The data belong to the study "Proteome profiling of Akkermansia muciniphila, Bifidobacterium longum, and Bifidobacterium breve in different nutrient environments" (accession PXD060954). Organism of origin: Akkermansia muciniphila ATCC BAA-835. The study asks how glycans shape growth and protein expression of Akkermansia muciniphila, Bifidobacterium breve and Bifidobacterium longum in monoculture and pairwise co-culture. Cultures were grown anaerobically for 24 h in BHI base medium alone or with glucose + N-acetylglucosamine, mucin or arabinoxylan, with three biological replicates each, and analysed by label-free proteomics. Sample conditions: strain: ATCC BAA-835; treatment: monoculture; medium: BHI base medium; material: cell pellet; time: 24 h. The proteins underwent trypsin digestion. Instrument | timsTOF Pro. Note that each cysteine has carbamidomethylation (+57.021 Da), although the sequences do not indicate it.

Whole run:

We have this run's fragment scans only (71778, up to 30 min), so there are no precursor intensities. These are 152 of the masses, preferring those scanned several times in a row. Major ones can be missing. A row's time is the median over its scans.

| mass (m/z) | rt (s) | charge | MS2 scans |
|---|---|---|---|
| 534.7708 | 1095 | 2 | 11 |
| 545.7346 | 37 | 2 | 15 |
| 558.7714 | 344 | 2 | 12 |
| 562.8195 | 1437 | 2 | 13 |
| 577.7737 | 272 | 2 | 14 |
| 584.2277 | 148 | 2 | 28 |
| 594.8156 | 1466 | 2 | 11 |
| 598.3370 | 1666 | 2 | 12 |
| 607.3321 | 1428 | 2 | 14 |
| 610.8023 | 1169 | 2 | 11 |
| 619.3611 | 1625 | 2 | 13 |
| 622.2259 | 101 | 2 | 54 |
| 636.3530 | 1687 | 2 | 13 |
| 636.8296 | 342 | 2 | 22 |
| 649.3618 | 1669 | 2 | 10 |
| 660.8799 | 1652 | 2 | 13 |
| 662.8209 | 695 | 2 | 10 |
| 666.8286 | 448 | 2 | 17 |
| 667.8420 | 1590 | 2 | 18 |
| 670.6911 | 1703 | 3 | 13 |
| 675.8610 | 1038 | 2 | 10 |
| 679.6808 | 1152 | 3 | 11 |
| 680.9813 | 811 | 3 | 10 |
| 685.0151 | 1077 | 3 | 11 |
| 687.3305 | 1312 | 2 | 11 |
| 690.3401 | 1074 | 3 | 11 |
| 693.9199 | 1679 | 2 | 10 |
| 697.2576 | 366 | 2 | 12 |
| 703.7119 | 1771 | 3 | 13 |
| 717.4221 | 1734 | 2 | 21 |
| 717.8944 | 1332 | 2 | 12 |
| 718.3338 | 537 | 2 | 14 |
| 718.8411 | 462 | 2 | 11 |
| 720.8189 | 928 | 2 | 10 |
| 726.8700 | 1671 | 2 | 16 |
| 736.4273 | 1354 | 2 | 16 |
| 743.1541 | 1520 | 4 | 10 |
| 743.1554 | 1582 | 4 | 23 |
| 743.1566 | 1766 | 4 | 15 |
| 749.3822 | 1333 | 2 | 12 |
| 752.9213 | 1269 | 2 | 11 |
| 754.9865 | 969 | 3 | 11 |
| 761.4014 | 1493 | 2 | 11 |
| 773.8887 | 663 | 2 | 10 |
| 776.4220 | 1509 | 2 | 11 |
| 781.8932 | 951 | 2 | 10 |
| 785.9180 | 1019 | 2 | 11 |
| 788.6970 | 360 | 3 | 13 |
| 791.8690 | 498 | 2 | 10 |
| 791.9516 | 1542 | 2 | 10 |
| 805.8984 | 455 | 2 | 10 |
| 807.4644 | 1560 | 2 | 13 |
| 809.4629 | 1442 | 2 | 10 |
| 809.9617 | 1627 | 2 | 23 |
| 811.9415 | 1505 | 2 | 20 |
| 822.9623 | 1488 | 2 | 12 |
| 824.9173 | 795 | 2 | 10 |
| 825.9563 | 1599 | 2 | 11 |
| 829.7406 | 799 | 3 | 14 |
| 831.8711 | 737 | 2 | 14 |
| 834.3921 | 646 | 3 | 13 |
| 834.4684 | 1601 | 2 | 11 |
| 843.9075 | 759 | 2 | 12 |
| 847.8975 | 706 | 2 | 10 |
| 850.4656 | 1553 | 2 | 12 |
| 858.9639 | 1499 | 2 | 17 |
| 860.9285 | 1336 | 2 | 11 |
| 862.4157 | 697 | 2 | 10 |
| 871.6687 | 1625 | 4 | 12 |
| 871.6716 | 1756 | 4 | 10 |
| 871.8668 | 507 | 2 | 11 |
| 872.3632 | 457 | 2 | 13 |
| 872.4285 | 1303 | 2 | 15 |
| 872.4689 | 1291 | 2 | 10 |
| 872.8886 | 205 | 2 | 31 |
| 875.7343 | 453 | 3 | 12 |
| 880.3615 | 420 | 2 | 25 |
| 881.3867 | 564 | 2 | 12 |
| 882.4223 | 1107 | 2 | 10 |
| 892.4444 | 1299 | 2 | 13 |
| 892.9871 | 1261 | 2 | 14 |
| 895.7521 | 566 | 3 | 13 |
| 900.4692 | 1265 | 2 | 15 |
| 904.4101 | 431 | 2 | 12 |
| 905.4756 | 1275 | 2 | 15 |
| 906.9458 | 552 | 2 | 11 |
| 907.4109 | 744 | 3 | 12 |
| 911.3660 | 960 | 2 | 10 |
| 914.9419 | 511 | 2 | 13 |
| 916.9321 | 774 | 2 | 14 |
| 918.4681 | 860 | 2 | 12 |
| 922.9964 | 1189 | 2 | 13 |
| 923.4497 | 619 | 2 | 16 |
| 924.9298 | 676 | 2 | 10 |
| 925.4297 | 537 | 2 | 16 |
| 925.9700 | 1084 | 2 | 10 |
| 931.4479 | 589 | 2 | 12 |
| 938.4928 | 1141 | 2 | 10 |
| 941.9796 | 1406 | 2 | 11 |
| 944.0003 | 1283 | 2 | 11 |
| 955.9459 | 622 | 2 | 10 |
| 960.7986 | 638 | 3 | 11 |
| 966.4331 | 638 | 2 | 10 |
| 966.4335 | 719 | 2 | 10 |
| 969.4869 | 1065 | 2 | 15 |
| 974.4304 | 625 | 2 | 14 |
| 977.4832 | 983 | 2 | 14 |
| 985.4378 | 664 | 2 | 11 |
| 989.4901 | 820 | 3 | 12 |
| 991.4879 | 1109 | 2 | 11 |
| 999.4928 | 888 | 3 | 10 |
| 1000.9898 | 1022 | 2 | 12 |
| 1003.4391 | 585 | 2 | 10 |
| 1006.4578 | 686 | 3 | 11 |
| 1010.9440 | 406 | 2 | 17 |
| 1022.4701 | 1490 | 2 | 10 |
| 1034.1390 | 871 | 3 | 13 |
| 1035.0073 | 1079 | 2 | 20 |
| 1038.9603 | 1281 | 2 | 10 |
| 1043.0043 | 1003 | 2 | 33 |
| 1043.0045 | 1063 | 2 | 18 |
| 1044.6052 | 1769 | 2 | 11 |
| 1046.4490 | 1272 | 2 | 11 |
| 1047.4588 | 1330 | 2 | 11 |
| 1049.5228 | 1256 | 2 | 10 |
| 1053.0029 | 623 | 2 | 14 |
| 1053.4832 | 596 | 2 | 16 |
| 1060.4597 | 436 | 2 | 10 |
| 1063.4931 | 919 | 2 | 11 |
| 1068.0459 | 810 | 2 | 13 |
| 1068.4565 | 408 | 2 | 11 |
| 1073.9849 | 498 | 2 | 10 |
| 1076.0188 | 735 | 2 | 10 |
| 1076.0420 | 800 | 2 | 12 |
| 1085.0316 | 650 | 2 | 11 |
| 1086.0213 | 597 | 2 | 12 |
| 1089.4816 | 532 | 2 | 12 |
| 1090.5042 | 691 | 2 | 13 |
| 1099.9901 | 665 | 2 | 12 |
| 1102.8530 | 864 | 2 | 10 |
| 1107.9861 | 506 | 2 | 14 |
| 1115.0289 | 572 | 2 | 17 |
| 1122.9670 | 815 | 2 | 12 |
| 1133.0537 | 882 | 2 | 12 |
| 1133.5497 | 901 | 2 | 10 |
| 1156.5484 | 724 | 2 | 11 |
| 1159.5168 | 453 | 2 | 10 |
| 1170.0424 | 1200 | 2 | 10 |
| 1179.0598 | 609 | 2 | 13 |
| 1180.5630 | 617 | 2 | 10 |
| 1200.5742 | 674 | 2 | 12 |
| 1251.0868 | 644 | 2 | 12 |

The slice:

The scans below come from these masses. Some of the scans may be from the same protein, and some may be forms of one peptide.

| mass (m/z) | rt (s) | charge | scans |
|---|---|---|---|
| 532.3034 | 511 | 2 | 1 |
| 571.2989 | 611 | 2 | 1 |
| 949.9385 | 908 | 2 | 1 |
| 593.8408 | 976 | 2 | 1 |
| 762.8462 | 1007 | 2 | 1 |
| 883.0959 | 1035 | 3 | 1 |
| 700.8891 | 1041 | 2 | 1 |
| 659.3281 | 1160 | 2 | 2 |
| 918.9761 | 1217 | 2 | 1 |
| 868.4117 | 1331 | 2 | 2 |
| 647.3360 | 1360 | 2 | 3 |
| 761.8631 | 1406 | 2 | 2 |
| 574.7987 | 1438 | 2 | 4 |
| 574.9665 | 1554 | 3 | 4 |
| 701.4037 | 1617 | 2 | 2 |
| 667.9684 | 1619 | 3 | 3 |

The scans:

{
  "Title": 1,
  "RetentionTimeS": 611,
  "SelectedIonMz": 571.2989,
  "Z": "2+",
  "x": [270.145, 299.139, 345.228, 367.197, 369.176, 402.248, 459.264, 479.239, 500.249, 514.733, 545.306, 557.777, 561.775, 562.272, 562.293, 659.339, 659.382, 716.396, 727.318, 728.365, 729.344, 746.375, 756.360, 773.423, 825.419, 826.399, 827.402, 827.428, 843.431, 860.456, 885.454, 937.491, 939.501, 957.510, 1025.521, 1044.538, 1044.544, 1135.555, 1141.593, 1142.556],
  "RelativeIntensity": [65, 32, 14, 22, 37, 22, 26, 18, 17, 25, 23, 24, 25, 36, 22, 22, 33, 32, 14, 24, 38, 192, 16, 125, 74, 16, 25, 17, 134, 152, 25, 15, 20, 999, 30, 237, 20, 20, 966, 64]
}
Best match: PSPSGGSLGGVAR
Est. probability: 99%
From: LAO/AO transport system ATPase (Amuc_2020, B2UP59)
Ions assigned: {"345.228": "y3", "369.176": "b4", "402.248": "y4", "459.264": "y5", "562.293": "parent-H2O++", "659.382": "y7", "716.396": "y8", "773.423": "y9", "843.431": "y10-NH3", "860.456": "y10", "939.501": "y11-H2O", "957.510": "y11", "1044.544": "y12", "1141.593": "parent"}

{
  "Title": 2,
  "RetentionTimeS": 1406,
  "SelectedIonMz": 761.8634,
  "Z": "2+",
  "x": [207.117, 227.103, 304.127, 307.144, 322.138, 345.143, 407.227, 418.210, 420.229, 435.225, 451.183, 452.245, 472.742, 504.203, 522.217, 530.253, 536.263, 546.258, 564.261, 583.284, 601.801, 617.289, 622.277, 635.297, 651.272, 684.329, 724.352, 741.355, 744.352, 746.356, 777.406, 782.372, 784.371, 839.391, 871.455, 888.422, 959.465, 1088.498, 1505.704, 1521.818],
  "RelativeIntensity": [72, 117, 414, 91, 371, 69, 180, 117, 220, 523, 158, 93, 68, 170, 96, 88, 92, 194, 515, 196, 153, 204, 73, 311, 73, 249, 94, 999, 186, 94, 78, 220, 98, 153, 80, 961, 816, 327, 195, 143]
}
Best match: SSFIEAFGTYLCK
Est. probability: 99%
From: LAO/AO transport system ATPase (Amuc_2020, B2UP59)
Ions assigned: {"304.127": "b3-H2O", "307.144": "y2", "322.138": "b3", "407.227": "a4", "420.229": "y3", "435.225": "b4", "546.258": "b5-H2O", "564.261": "b5", "583.284": "y4", "617.289": "b6-H2O", "635.297": "b6", "684.329": "y5", "741.355": "y6", "782.372": "b7", "839.391": "b8", "888.422": "y7", "959.465": "y8", "1088.498": "y9"}

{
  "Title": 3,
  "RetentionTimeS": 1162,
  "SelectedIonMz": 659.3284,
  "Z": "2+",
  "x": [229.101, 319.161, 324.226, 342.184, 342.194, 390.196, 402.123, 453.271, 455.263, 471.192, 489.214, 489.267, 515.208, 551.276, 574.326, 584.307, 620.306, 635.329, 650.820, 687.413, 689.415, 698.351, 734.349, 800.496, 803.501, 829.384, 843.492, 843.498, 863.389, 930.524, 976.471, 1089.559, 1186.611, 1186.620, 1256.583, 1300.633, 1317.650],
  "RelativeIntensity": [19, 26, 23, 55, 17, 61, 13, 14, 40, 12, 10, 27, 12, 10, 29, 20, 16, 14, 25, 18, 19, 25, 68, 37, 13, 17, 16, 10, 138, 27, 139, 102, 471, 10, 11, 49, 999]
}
Best match: MPILENMVAGDK
Est. probability: 99%
From: LAO/AO transport system ATPase (Amuc_2020, B2UP59)
Ions assigned: {"229.101": "b2", "319.161": "y3", "324.226": "internal-PIL", "342.184": "b3", "390.196": "y4", "453.271": "internal-PILE", "455.263": "b4", "489.267": "y5", "584.307": "b5", "620.306": "y6", "650.820": "parent-NH3++", "698.351": "b6", "734.349": "y7", "829.384": "b7", "863.389": "y8", "976.471": "y9", "1089.559": "y10", "1186.611": "y11", "1317.650": "parent"}
Probably co-isolated: DGNDILLNATLR/2 at m/z 657.85, with b4 402.123, b5 515.208, y5 574.326, y6 687.413, y7 800.496

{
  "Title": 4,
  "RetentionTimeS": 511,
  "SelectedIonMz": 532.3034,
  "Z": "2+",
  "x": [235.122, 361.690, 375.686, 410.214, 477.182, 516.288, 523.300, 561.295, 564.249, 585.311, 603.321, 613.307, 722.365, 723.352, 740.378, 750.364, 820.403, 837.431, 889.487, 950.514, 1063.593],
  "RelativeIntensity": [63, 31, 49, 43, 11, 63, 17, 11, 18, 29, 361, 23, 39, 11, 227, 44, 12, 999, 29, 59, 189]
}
Best match: LLPHSGNAVR
Est. probability: 99%
From: LAO/AO transport system ATPase (Amuc_2020, B2UP59)
Ions assigned: {"361.690": "y7-H2O++", "410.214": "y8-H2O++", "516.288": "y5", "523.300": "parent-H2O++", "564.249": "internal-PHSGNA", "585.311": "y6-H2O", "603.321": "y6", "722.365": "y7-H2O", "723.352": "y7-NH3", "740.378": "y7", "820.403": "y8-NH3", "837.431": "y8", "889.487": "b9", "950.514": "y9", "1063.593": "parent"}

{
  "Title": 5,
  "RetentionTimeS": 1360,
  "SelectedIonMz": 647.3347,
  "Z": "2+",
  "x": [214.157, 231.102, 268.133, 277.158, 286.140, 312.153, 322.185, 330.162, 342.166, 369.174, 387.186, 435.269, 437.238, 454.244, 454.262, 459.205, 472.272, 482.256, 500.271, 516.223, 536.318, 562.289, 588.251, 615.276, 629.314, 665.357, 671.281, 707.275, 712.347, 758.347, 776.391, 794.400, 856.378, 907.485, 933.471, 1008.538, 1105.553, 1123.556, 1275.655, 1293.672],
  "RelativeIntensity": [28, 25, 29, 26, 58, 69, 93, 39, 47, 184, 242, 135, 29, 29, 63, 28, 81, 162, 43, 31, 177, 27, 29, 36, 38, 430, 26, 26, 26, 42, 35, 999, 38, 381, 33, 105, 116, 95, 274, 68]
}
Best match: GLDTIEETLFR
Est. probability: 99%
From: LAO/AO transport system ATPase (Amuc_2020, B2UP59)
Ions assigned: {"268.133": "b3-H2O", "286.140": "b3", "312.153": "internal-LDT-H2O", "322.185": "y2", "330.162": "internal-LDT", "369.174": "b4-H2O", "387.186": "b4", "435.269": "y3", "454.244": "y7++", "459.205": "internal-DTIE", "472.272": "a5", "482.256": "b5-H2O", "500.271": "b5", "536.318": "y4", "562.289": "y9++", "629.314": "b6", "665.357": "y5", "758.347": "b7", "776.391": "y6-H2O", "794.400": "y6", "907.485": "y7", "1008.538": "y8", "1105.553": "y9-H2O", "1123.556": "y9", "1293.672": "parent"}

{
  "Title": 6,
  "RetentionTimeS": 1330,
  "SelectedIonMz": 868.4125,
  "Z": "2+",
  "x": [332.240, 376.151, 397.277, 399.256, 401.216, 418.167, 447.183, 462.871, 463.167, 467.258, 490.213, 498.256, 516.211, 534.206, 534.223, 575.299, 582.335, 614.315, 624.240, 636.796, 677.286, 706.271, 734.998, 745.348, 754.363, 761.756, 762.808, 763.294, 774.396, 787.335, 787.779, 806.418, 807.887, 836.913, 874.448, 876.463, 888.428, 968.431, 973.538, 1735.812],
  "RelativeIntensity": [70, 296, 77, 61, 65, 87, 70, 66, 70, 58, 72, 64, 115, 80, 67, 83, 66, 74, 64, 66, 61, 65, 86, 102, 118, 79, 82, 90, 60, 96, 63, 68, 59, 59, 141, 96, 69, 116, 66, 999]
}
Best match: not identified

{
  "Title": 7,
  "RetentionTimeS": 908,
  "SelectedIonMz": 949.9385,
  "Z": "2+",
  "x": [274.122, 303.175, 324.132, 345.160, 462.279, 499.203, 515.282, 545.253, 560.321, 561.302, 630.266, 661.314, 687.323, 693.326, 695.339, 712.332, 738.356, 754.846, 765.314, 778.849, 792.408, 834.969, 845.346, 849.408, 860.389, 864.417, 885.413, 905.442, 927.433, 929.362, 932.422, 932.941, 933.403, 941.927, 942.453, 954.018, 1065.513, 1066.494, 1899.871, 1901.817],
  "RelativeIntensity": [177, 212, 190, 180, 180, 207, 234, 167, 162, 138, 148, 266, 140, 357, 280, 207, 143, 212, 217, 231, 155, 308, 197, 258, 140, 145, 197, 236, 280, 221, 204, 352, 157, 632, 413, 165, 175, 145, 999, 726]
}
Best match: unidentified

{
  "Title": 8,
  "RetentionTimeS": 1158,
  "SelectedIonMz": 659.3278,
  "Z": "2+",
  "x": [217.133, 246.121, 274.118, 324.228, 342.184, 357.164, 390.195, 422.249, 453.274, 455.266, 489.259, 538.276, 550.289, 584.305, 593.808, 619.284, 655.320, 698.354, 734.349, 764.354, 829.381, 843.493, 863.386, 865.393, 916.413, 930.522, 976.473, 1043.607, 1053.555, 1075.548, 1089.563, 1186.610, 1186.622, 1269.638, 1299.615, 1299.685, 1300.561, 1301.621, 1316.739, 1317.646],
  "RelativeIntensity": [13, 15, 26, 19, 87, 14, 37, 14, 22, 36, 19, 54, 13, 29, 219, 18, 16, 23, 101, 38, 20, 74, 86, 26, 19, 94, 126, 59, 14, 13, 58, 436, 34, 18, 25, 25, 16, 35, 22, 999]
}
Same precursor as scan 3 and at about the same time. The peaks in common include scan 3's b7, y4, y5, y7, y8, y9, y10 and y11.
Best match: MPILENMVAGDK
Est. probability: 99%
From: LAO/AO transport system ATPase (Amuc_2020, B2UP59)
Ions assigned: {"324.228": "internal-PIL", "342.184": "b3", "390.195": "y4", "455.266": "b4", "489.259": "y5", "584.305": "b5", "593.808": "y11++", "698.354": "b6", "734.349": "y7", "829.381": "b7", "863.386": "y8", "976.473": "y9", "1089.563": "y10", "1186.610": "y11", "1317.646": "parent"}

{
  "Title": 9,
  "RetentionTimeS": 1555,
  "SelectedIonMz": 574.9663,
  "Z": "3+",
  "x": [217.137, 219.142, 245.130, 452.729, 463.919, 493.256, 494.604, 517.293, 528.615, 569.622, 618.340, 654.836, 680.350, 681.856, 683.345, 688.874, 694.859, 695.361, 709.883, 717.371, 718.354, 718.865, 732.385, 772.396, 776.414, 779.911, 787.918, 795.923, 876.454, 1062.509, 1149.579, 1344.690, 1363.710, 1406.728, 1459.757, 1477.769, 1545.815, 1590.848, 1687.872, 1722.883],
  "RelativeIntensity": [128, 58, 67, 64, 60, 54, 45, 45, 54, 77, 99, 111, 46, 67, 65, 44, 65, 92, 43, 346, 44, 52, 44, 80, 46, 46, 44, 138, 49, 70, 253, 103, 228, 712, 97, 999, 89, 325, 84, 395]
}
Best match: unidentified

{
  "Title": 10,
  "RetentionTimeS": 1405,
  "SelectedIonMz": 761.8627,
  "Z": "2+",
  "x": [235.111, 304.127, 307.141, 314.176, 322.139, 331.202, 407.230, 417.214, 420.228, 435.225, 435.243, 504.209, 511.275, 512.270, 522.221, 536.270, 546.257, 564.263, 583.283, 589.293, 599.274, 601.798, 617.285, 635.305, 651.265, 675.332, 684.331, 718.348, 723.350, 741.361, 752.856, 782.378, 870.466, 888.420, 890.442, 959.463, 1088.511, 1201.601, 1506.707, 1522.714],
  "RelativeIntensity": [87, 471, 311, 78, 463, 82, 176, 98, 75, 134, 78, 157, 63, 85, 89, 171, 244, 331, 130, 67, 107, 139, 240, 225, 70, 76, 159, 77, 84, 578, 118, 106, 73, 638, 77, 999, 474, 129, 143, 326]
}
The same precursor as scan 2 and at about the same time. The peaks in common include scan 2's y2, y3, y4, y5, y6, y7, y8 and y9.
Best match: SSFIEAFGTYLCK
Est. probability: 99%
From: LAO/AO transport system ATPase (Amuc_2020, B2UP59)
Ions assigned: {"304.127": "b3-H2O", "307.141": "y2", "322.139": "b3", "407.230": "a4", "417.214": "b4-H2O", "420.228": "y3", "435.225": "b4", "536.270": "a5", "546.257": "b5-H2O", "564.263": "b5", "583.283": "y4", "617.285": "b6-H2O", "635.305": "b6", "684.331": "y5", "718.348": "y12++", "723.350": "y6-H2O", "741.361": "y6", "752.856": "parent-H2O++", "782.378": "b7", "888.420": "y7", "959.463": "y8", "1088.511": "y9", "1201.601": "y10", "1522.714": "parent"}

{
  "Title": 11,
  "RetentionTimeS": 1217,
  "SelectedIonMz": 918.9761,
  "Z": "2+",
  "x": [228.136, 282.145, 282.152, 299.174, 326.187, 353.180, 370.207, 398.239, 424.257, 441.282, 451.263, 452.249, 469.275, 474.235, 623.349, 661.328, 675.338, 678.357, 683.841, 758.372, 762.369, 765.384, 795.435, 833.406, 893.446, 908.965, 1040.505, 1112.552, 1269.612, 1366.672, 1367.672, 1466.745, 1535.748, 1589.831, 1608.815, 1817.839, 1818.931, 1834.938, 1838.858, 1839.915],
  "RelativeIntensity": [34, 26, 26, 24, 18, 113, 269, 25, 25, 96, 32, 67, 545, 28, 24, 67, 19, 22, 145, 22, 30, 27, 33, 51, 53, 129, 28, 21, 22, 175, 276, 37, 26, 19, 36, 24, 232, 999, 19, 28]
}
Best match: no peptide assigned
A peptide near this m/z would explain some peaks: QVAAVPGTAFGASGEGFLR/2 at m/z 917.97, with b2 228.136, b4 370.207, b5 469.275, b7 623.349, y6 678.357, y7 765.384, b9 795.435, y9 893.446, y14 1366.672

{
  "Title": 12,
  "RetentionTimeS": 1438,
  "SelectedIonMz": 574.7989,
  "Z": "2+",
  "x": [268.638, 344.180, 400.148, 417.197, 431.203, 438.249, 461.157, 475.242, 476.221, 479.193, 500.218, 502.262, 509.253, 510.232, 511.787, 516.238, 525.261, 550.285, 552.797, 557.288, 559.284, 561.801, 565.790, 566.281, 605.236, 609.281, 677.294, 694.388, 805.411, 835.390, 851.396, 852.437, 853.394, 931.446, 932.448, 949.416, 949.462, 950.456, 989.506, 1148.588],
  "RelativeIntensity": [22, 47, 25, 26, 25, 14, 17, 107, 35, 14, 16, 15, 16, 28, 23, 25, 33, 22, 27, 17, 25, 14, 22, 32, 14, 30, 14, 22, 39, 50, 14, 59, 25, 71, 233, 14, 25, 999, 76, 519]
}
Best match: no reliable match

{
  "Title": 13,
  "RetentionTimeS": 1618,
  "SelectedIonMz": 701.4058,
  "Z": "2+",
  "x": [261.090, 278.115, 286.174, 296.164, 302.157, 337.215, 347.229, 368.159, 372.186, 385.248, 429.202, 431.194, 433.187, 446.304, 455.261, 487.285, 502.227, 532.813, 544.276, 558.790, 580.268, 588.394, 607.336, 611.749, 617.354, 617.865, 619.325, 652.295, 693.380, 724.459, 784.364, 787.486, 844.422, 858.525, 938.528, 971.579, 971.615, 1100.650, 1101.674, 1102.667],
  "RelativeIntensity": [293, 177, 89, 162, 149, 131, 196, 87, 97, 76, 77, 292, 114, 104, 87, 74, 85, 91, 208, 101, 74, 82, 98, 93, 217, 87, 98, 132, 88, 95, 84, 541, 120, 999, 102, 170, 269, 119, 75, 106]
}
Best match: GIMELADILVVTK
Est. probability: 99%
From: LAO/AO transport system ATPase (Amuc_2020, B2UP59)
Ions assigned: {"261.090": "internal-ME", "302.157": "b3", "347.229": "y3", "385.248": "y7-H2O++", "431.194": "b4", "446.304": "y4", "544.276": "b5", "607.336": "y11-H2O++", "787.486": "y7", "858.525": "y8", "971.615": "y9", "1100.650": "y10"}

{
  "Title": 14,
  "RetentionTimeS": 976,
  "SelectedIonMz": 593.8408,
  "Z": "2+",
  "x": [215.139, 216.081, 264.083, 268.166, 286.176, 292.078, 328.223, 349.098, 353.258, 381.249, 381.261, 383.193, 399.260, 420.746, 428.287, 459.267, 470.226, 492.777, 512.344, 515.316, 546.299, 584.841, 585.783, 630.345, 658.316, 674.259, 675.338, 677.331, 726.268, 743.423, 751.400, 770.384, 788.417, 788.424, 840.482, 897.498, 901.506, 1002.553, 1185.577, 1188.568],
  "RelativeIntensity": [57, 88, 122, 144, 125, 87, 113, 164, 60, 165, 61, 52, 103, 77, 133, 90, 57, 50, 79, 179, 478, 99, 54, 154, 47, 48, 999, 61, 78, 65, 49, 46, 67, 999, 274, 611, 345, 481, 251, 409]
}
Best match: AITLIESNAVR
Est. probability: 99%
From: LAO/AO transport system ATPase (Amuc_2020, B2UP59)
Ions assigned: {"215.139": "internal-IT", "268.166": "b3-H2O", "286.176": "b3", "328.223": "internal-ITL", "381.249": "b4-H2O", "399.260": "b4", "459.267": "y4", "492.777": "y9-H2O++", "512.344": "b5", "546.299": "y5", "584.841": "parent-H2O++", "658.316": "y6-NH3", "675.338": "y6", "788.424": "y7", "901.506": "y8", "1002.553": "y9"}

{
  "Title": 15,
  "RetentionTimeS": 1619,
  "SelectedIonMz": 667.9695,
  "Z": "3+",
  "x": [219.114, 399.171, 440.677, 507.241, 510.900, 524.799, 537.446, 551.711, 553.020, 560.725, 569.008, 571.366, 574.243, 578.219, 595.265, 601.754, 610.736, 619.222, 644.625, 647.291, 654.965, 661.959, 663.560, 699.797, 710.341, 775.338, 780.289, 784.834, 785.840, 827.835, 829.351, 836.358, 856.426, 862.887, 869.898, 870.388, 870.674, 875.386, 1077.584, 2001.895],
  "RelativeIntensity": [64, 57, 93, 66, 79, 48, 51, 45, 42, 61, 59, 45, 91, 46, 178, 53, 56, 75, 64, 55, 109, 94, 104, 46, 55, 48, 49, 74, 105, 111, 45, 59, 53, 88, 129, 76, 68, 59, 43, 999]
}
Best match: no confident match

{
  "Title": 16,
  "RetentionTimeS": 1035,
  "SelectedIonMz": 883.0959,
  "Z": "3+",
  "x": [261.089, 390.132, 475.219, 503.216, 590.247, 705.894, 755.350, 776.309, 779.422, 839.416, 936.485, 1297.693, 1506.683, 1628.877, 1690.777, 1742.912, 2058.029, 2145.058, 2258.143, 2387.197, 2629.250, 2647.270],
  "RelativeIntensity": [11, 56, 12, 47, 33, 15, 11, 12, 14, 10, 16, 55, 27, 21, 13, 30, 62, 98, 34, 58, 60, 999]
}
Best match: MEELSGEENAFIRPSPSGGSLGGVAR
Est. probability: 90%
From: LAO/AO transport system ATPase (Amuc_2020, B2UP59)
Ions assigned: {"261.089": "b2", "390.132": "b3", "475.219": "a4", "503.216": "b4", "590.247": "b5", "705.894": "y15++", "776.309": "b7", "779.422": "y16++", "839.416": "y25+++", "936.485": "y19++", "1297.693": "y14", "1506.683": "b13", "1628.877": "y17", "1690.777": "b15", "1742.912": "y18", "2058.029": "y21", "2145.058": "y22", "2258.143": "y23", "2387.197": "y24", "2647.270": "parent"}

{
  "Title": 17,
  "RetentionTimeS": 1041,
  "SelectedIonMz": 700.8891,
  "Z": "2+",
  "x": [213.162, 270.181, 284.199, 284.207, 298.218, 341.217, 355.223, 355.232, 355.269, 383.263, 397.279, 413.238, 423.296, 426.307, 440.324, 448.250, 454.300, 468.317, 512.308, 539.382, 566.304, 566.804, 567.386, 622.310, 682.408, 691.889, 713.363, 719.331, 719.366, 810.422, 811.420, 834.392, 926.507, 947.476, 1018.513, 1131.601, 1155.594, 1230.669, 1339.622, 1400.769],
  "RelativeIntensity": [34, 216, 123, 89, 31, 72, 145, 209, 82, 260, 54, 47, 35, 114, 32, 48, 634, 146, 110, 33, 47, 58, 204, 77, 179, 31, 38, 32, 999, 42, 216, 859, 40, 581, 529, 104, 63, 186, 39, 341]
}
Best match: VAVLAIDPSSSVSR
Est. probability: 99%
From: LAO/AO transport system ATPase (Amuc_2020, B2UP59)
Ions assigned: {"270.181": "b3", "355.232": "internal-AVLA", "355.269": "a4", "383.263": "b4", "397.279": "internal-VLAI", "413.238": "internal-LAID", "426.307": "a5", "448.250": "y4", "454.300": "b5", "566.304": "y11++", "566.804": "y11++ isotope", "567.386": "b6", "622.310": "y6", "682.408": "b7", "691.889": "parent-H2O++", "719.366": "y7", "834.392": "y8", "947.476": "y9", "1018.513": "y10", "1131.601": "y11", "1230.669": "y12", "1400.769": "parent"}

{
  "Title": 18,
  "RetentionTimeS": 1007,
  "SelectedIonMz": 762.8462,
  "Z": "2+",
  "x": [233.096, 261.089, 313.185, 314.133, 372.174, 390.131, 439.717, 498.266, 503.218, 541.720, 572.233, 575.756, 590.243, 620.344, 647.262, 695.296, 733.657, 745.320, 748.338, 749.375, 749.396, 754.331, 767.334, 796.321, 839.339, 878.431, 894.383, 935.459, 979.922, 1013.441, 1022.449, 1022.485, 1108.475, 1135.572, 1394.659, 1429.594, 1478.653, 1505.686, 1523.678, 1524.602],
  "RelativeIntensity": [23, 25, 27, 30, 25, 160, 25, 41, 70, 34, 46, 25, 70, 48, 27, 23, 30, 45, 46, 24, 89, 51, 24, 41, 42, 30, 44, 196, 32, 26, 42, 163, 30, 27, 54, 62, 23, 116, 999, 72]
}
Against scan 16, this peptide measures about 1122.59 Da lighter. Shared peaks include that scan's b2, b3, b4 and b5. Shifted by that mass: scan 16's y21 to 935.459 (y8 here), y22 to 1022.485 (y9 here), y23 to 1135.572 (y10 here).
Best match: MEELSGEENAFIR
Est. probability: 90%
From: LAO/AO transport system ATPase (Amuc_2020, B2UP59)
Ions assigned: {"233.096": "a2", "261.089": "b2", "372.174": "internal-EEL", "390.131": "b3", "439.717": "y7++", "503.218": "b4", "572.233": "b5-H2O", "590.243": "b5", "620.344": "y5", "647.262": "b6", "749.396": "y6", "754.331": "parent-NH3++", "878.431": "y7", "935.459": "y8", "1022.485": "y9", "1135.572": "y10"}

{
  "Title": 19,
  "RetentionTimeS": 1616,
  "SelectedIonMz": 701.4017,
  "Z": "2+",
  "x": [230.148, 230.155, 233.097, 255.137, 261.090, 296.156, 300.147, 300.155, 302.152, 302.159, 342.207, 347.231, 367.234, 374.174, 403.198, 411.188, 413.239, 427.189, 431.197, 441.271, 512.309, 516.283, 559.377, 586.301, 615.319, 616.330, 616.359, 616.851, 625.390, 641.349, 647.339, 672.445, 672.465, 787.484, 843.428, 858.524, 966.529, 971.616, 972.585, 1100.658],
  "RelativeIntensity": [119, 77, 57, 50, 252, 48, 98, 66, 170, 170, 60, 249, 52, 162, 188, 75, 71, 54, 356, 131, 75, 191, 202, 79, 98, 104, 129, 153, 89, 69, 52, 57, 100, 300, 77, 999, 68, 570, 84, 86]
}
The same precursor as scan 13 and at about the same time. Shared peaks include scan 13's b3, b4, y3, y7, y8, y9 and y10.
Best match: GIMELADILVVTK
Est. probability: 99%
From: LAO/AO transport system ATPase (Amuc_2020, B2UP59)
Ions assigned: {"230.148": "y2-H2O", "233.097": "internal-ME-CO", "261.090": "internal-ME", "300.155": "internal-LAD", "302.152": "b3", "347.231": "y3", "374.174": "internal-IME", "403.198": "a4", "413.239": "internal-LADI", "431.197": "b4", "441.271": "internal-DILV", "559.377": "y5", "615.319": "b6", "616.359": "y11++", "672.465": "y6", "787.484": "y7", "843.428": "b8", "858.524": "y8", "971.616": "y9", "1100.658": "y10"}

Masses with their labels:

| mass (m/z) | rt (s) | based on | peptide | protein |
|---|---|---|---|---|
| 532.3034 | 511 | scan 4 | LLPHSGNAVR | LAO/AO transport system ATPase (B2UP59) |
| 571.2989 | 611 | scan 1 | PSPSGGSLGGVAR | LAO/AO transport system ATPase (B2UP59) |
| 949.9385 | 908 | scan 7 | no label | - |
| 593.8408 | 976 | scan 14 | AITLIESNAVR | LAO/AO transport system ATPase (B2UP59) |
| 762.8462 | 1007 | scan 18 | MEELSGEENAFIR | LAO/AO transport system ATPase (B2UP59) |
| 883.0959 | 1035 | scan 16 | MEELSGEENAFIRPSPSGGSLGGVAR | LAO/AO transport system ATPase (B2UP59) |
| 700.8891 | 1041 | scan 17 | VAVLAIDPSSSVSR | LAO/AO transport system ATPase (B2UP59) |
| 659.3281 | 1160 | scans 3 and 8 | MPILENMVAGDK | LAO/AO transport system ATPase (B2UP59) |
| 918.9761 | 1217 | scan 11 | no label | - |
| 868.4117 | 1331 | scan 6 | no label | - |
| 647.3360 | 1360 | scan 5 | GLDTIEETLFR | LAO/AO transport system ATPase (B2UP59) |
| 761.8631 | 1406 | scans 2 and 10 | SSFIEAFGTYLCK | LAO/AO transport system ATPase (B2UP59) |
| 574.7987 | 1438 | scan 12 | no label | - |
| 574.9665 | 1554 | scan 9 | no label | - |
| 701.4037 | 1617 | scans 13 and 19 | GIMELADILVVTK | LAO/AO transport system ATPase (B2UP59) |
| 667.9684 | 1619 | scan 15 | no label | - |

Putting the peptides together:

- Scans 1, 2, 3, 4, 5, 8, 10, 13, 14, 16, 17, 18 and 19: 10 peptides of LAO/AO transport system ATPase (Amuc_2020, B2UP59). These scans cover residues 32-42, 54-63, 75-87, 92-105, 115-140, 196-208, 252-262 and 307-318 of its 339 residues.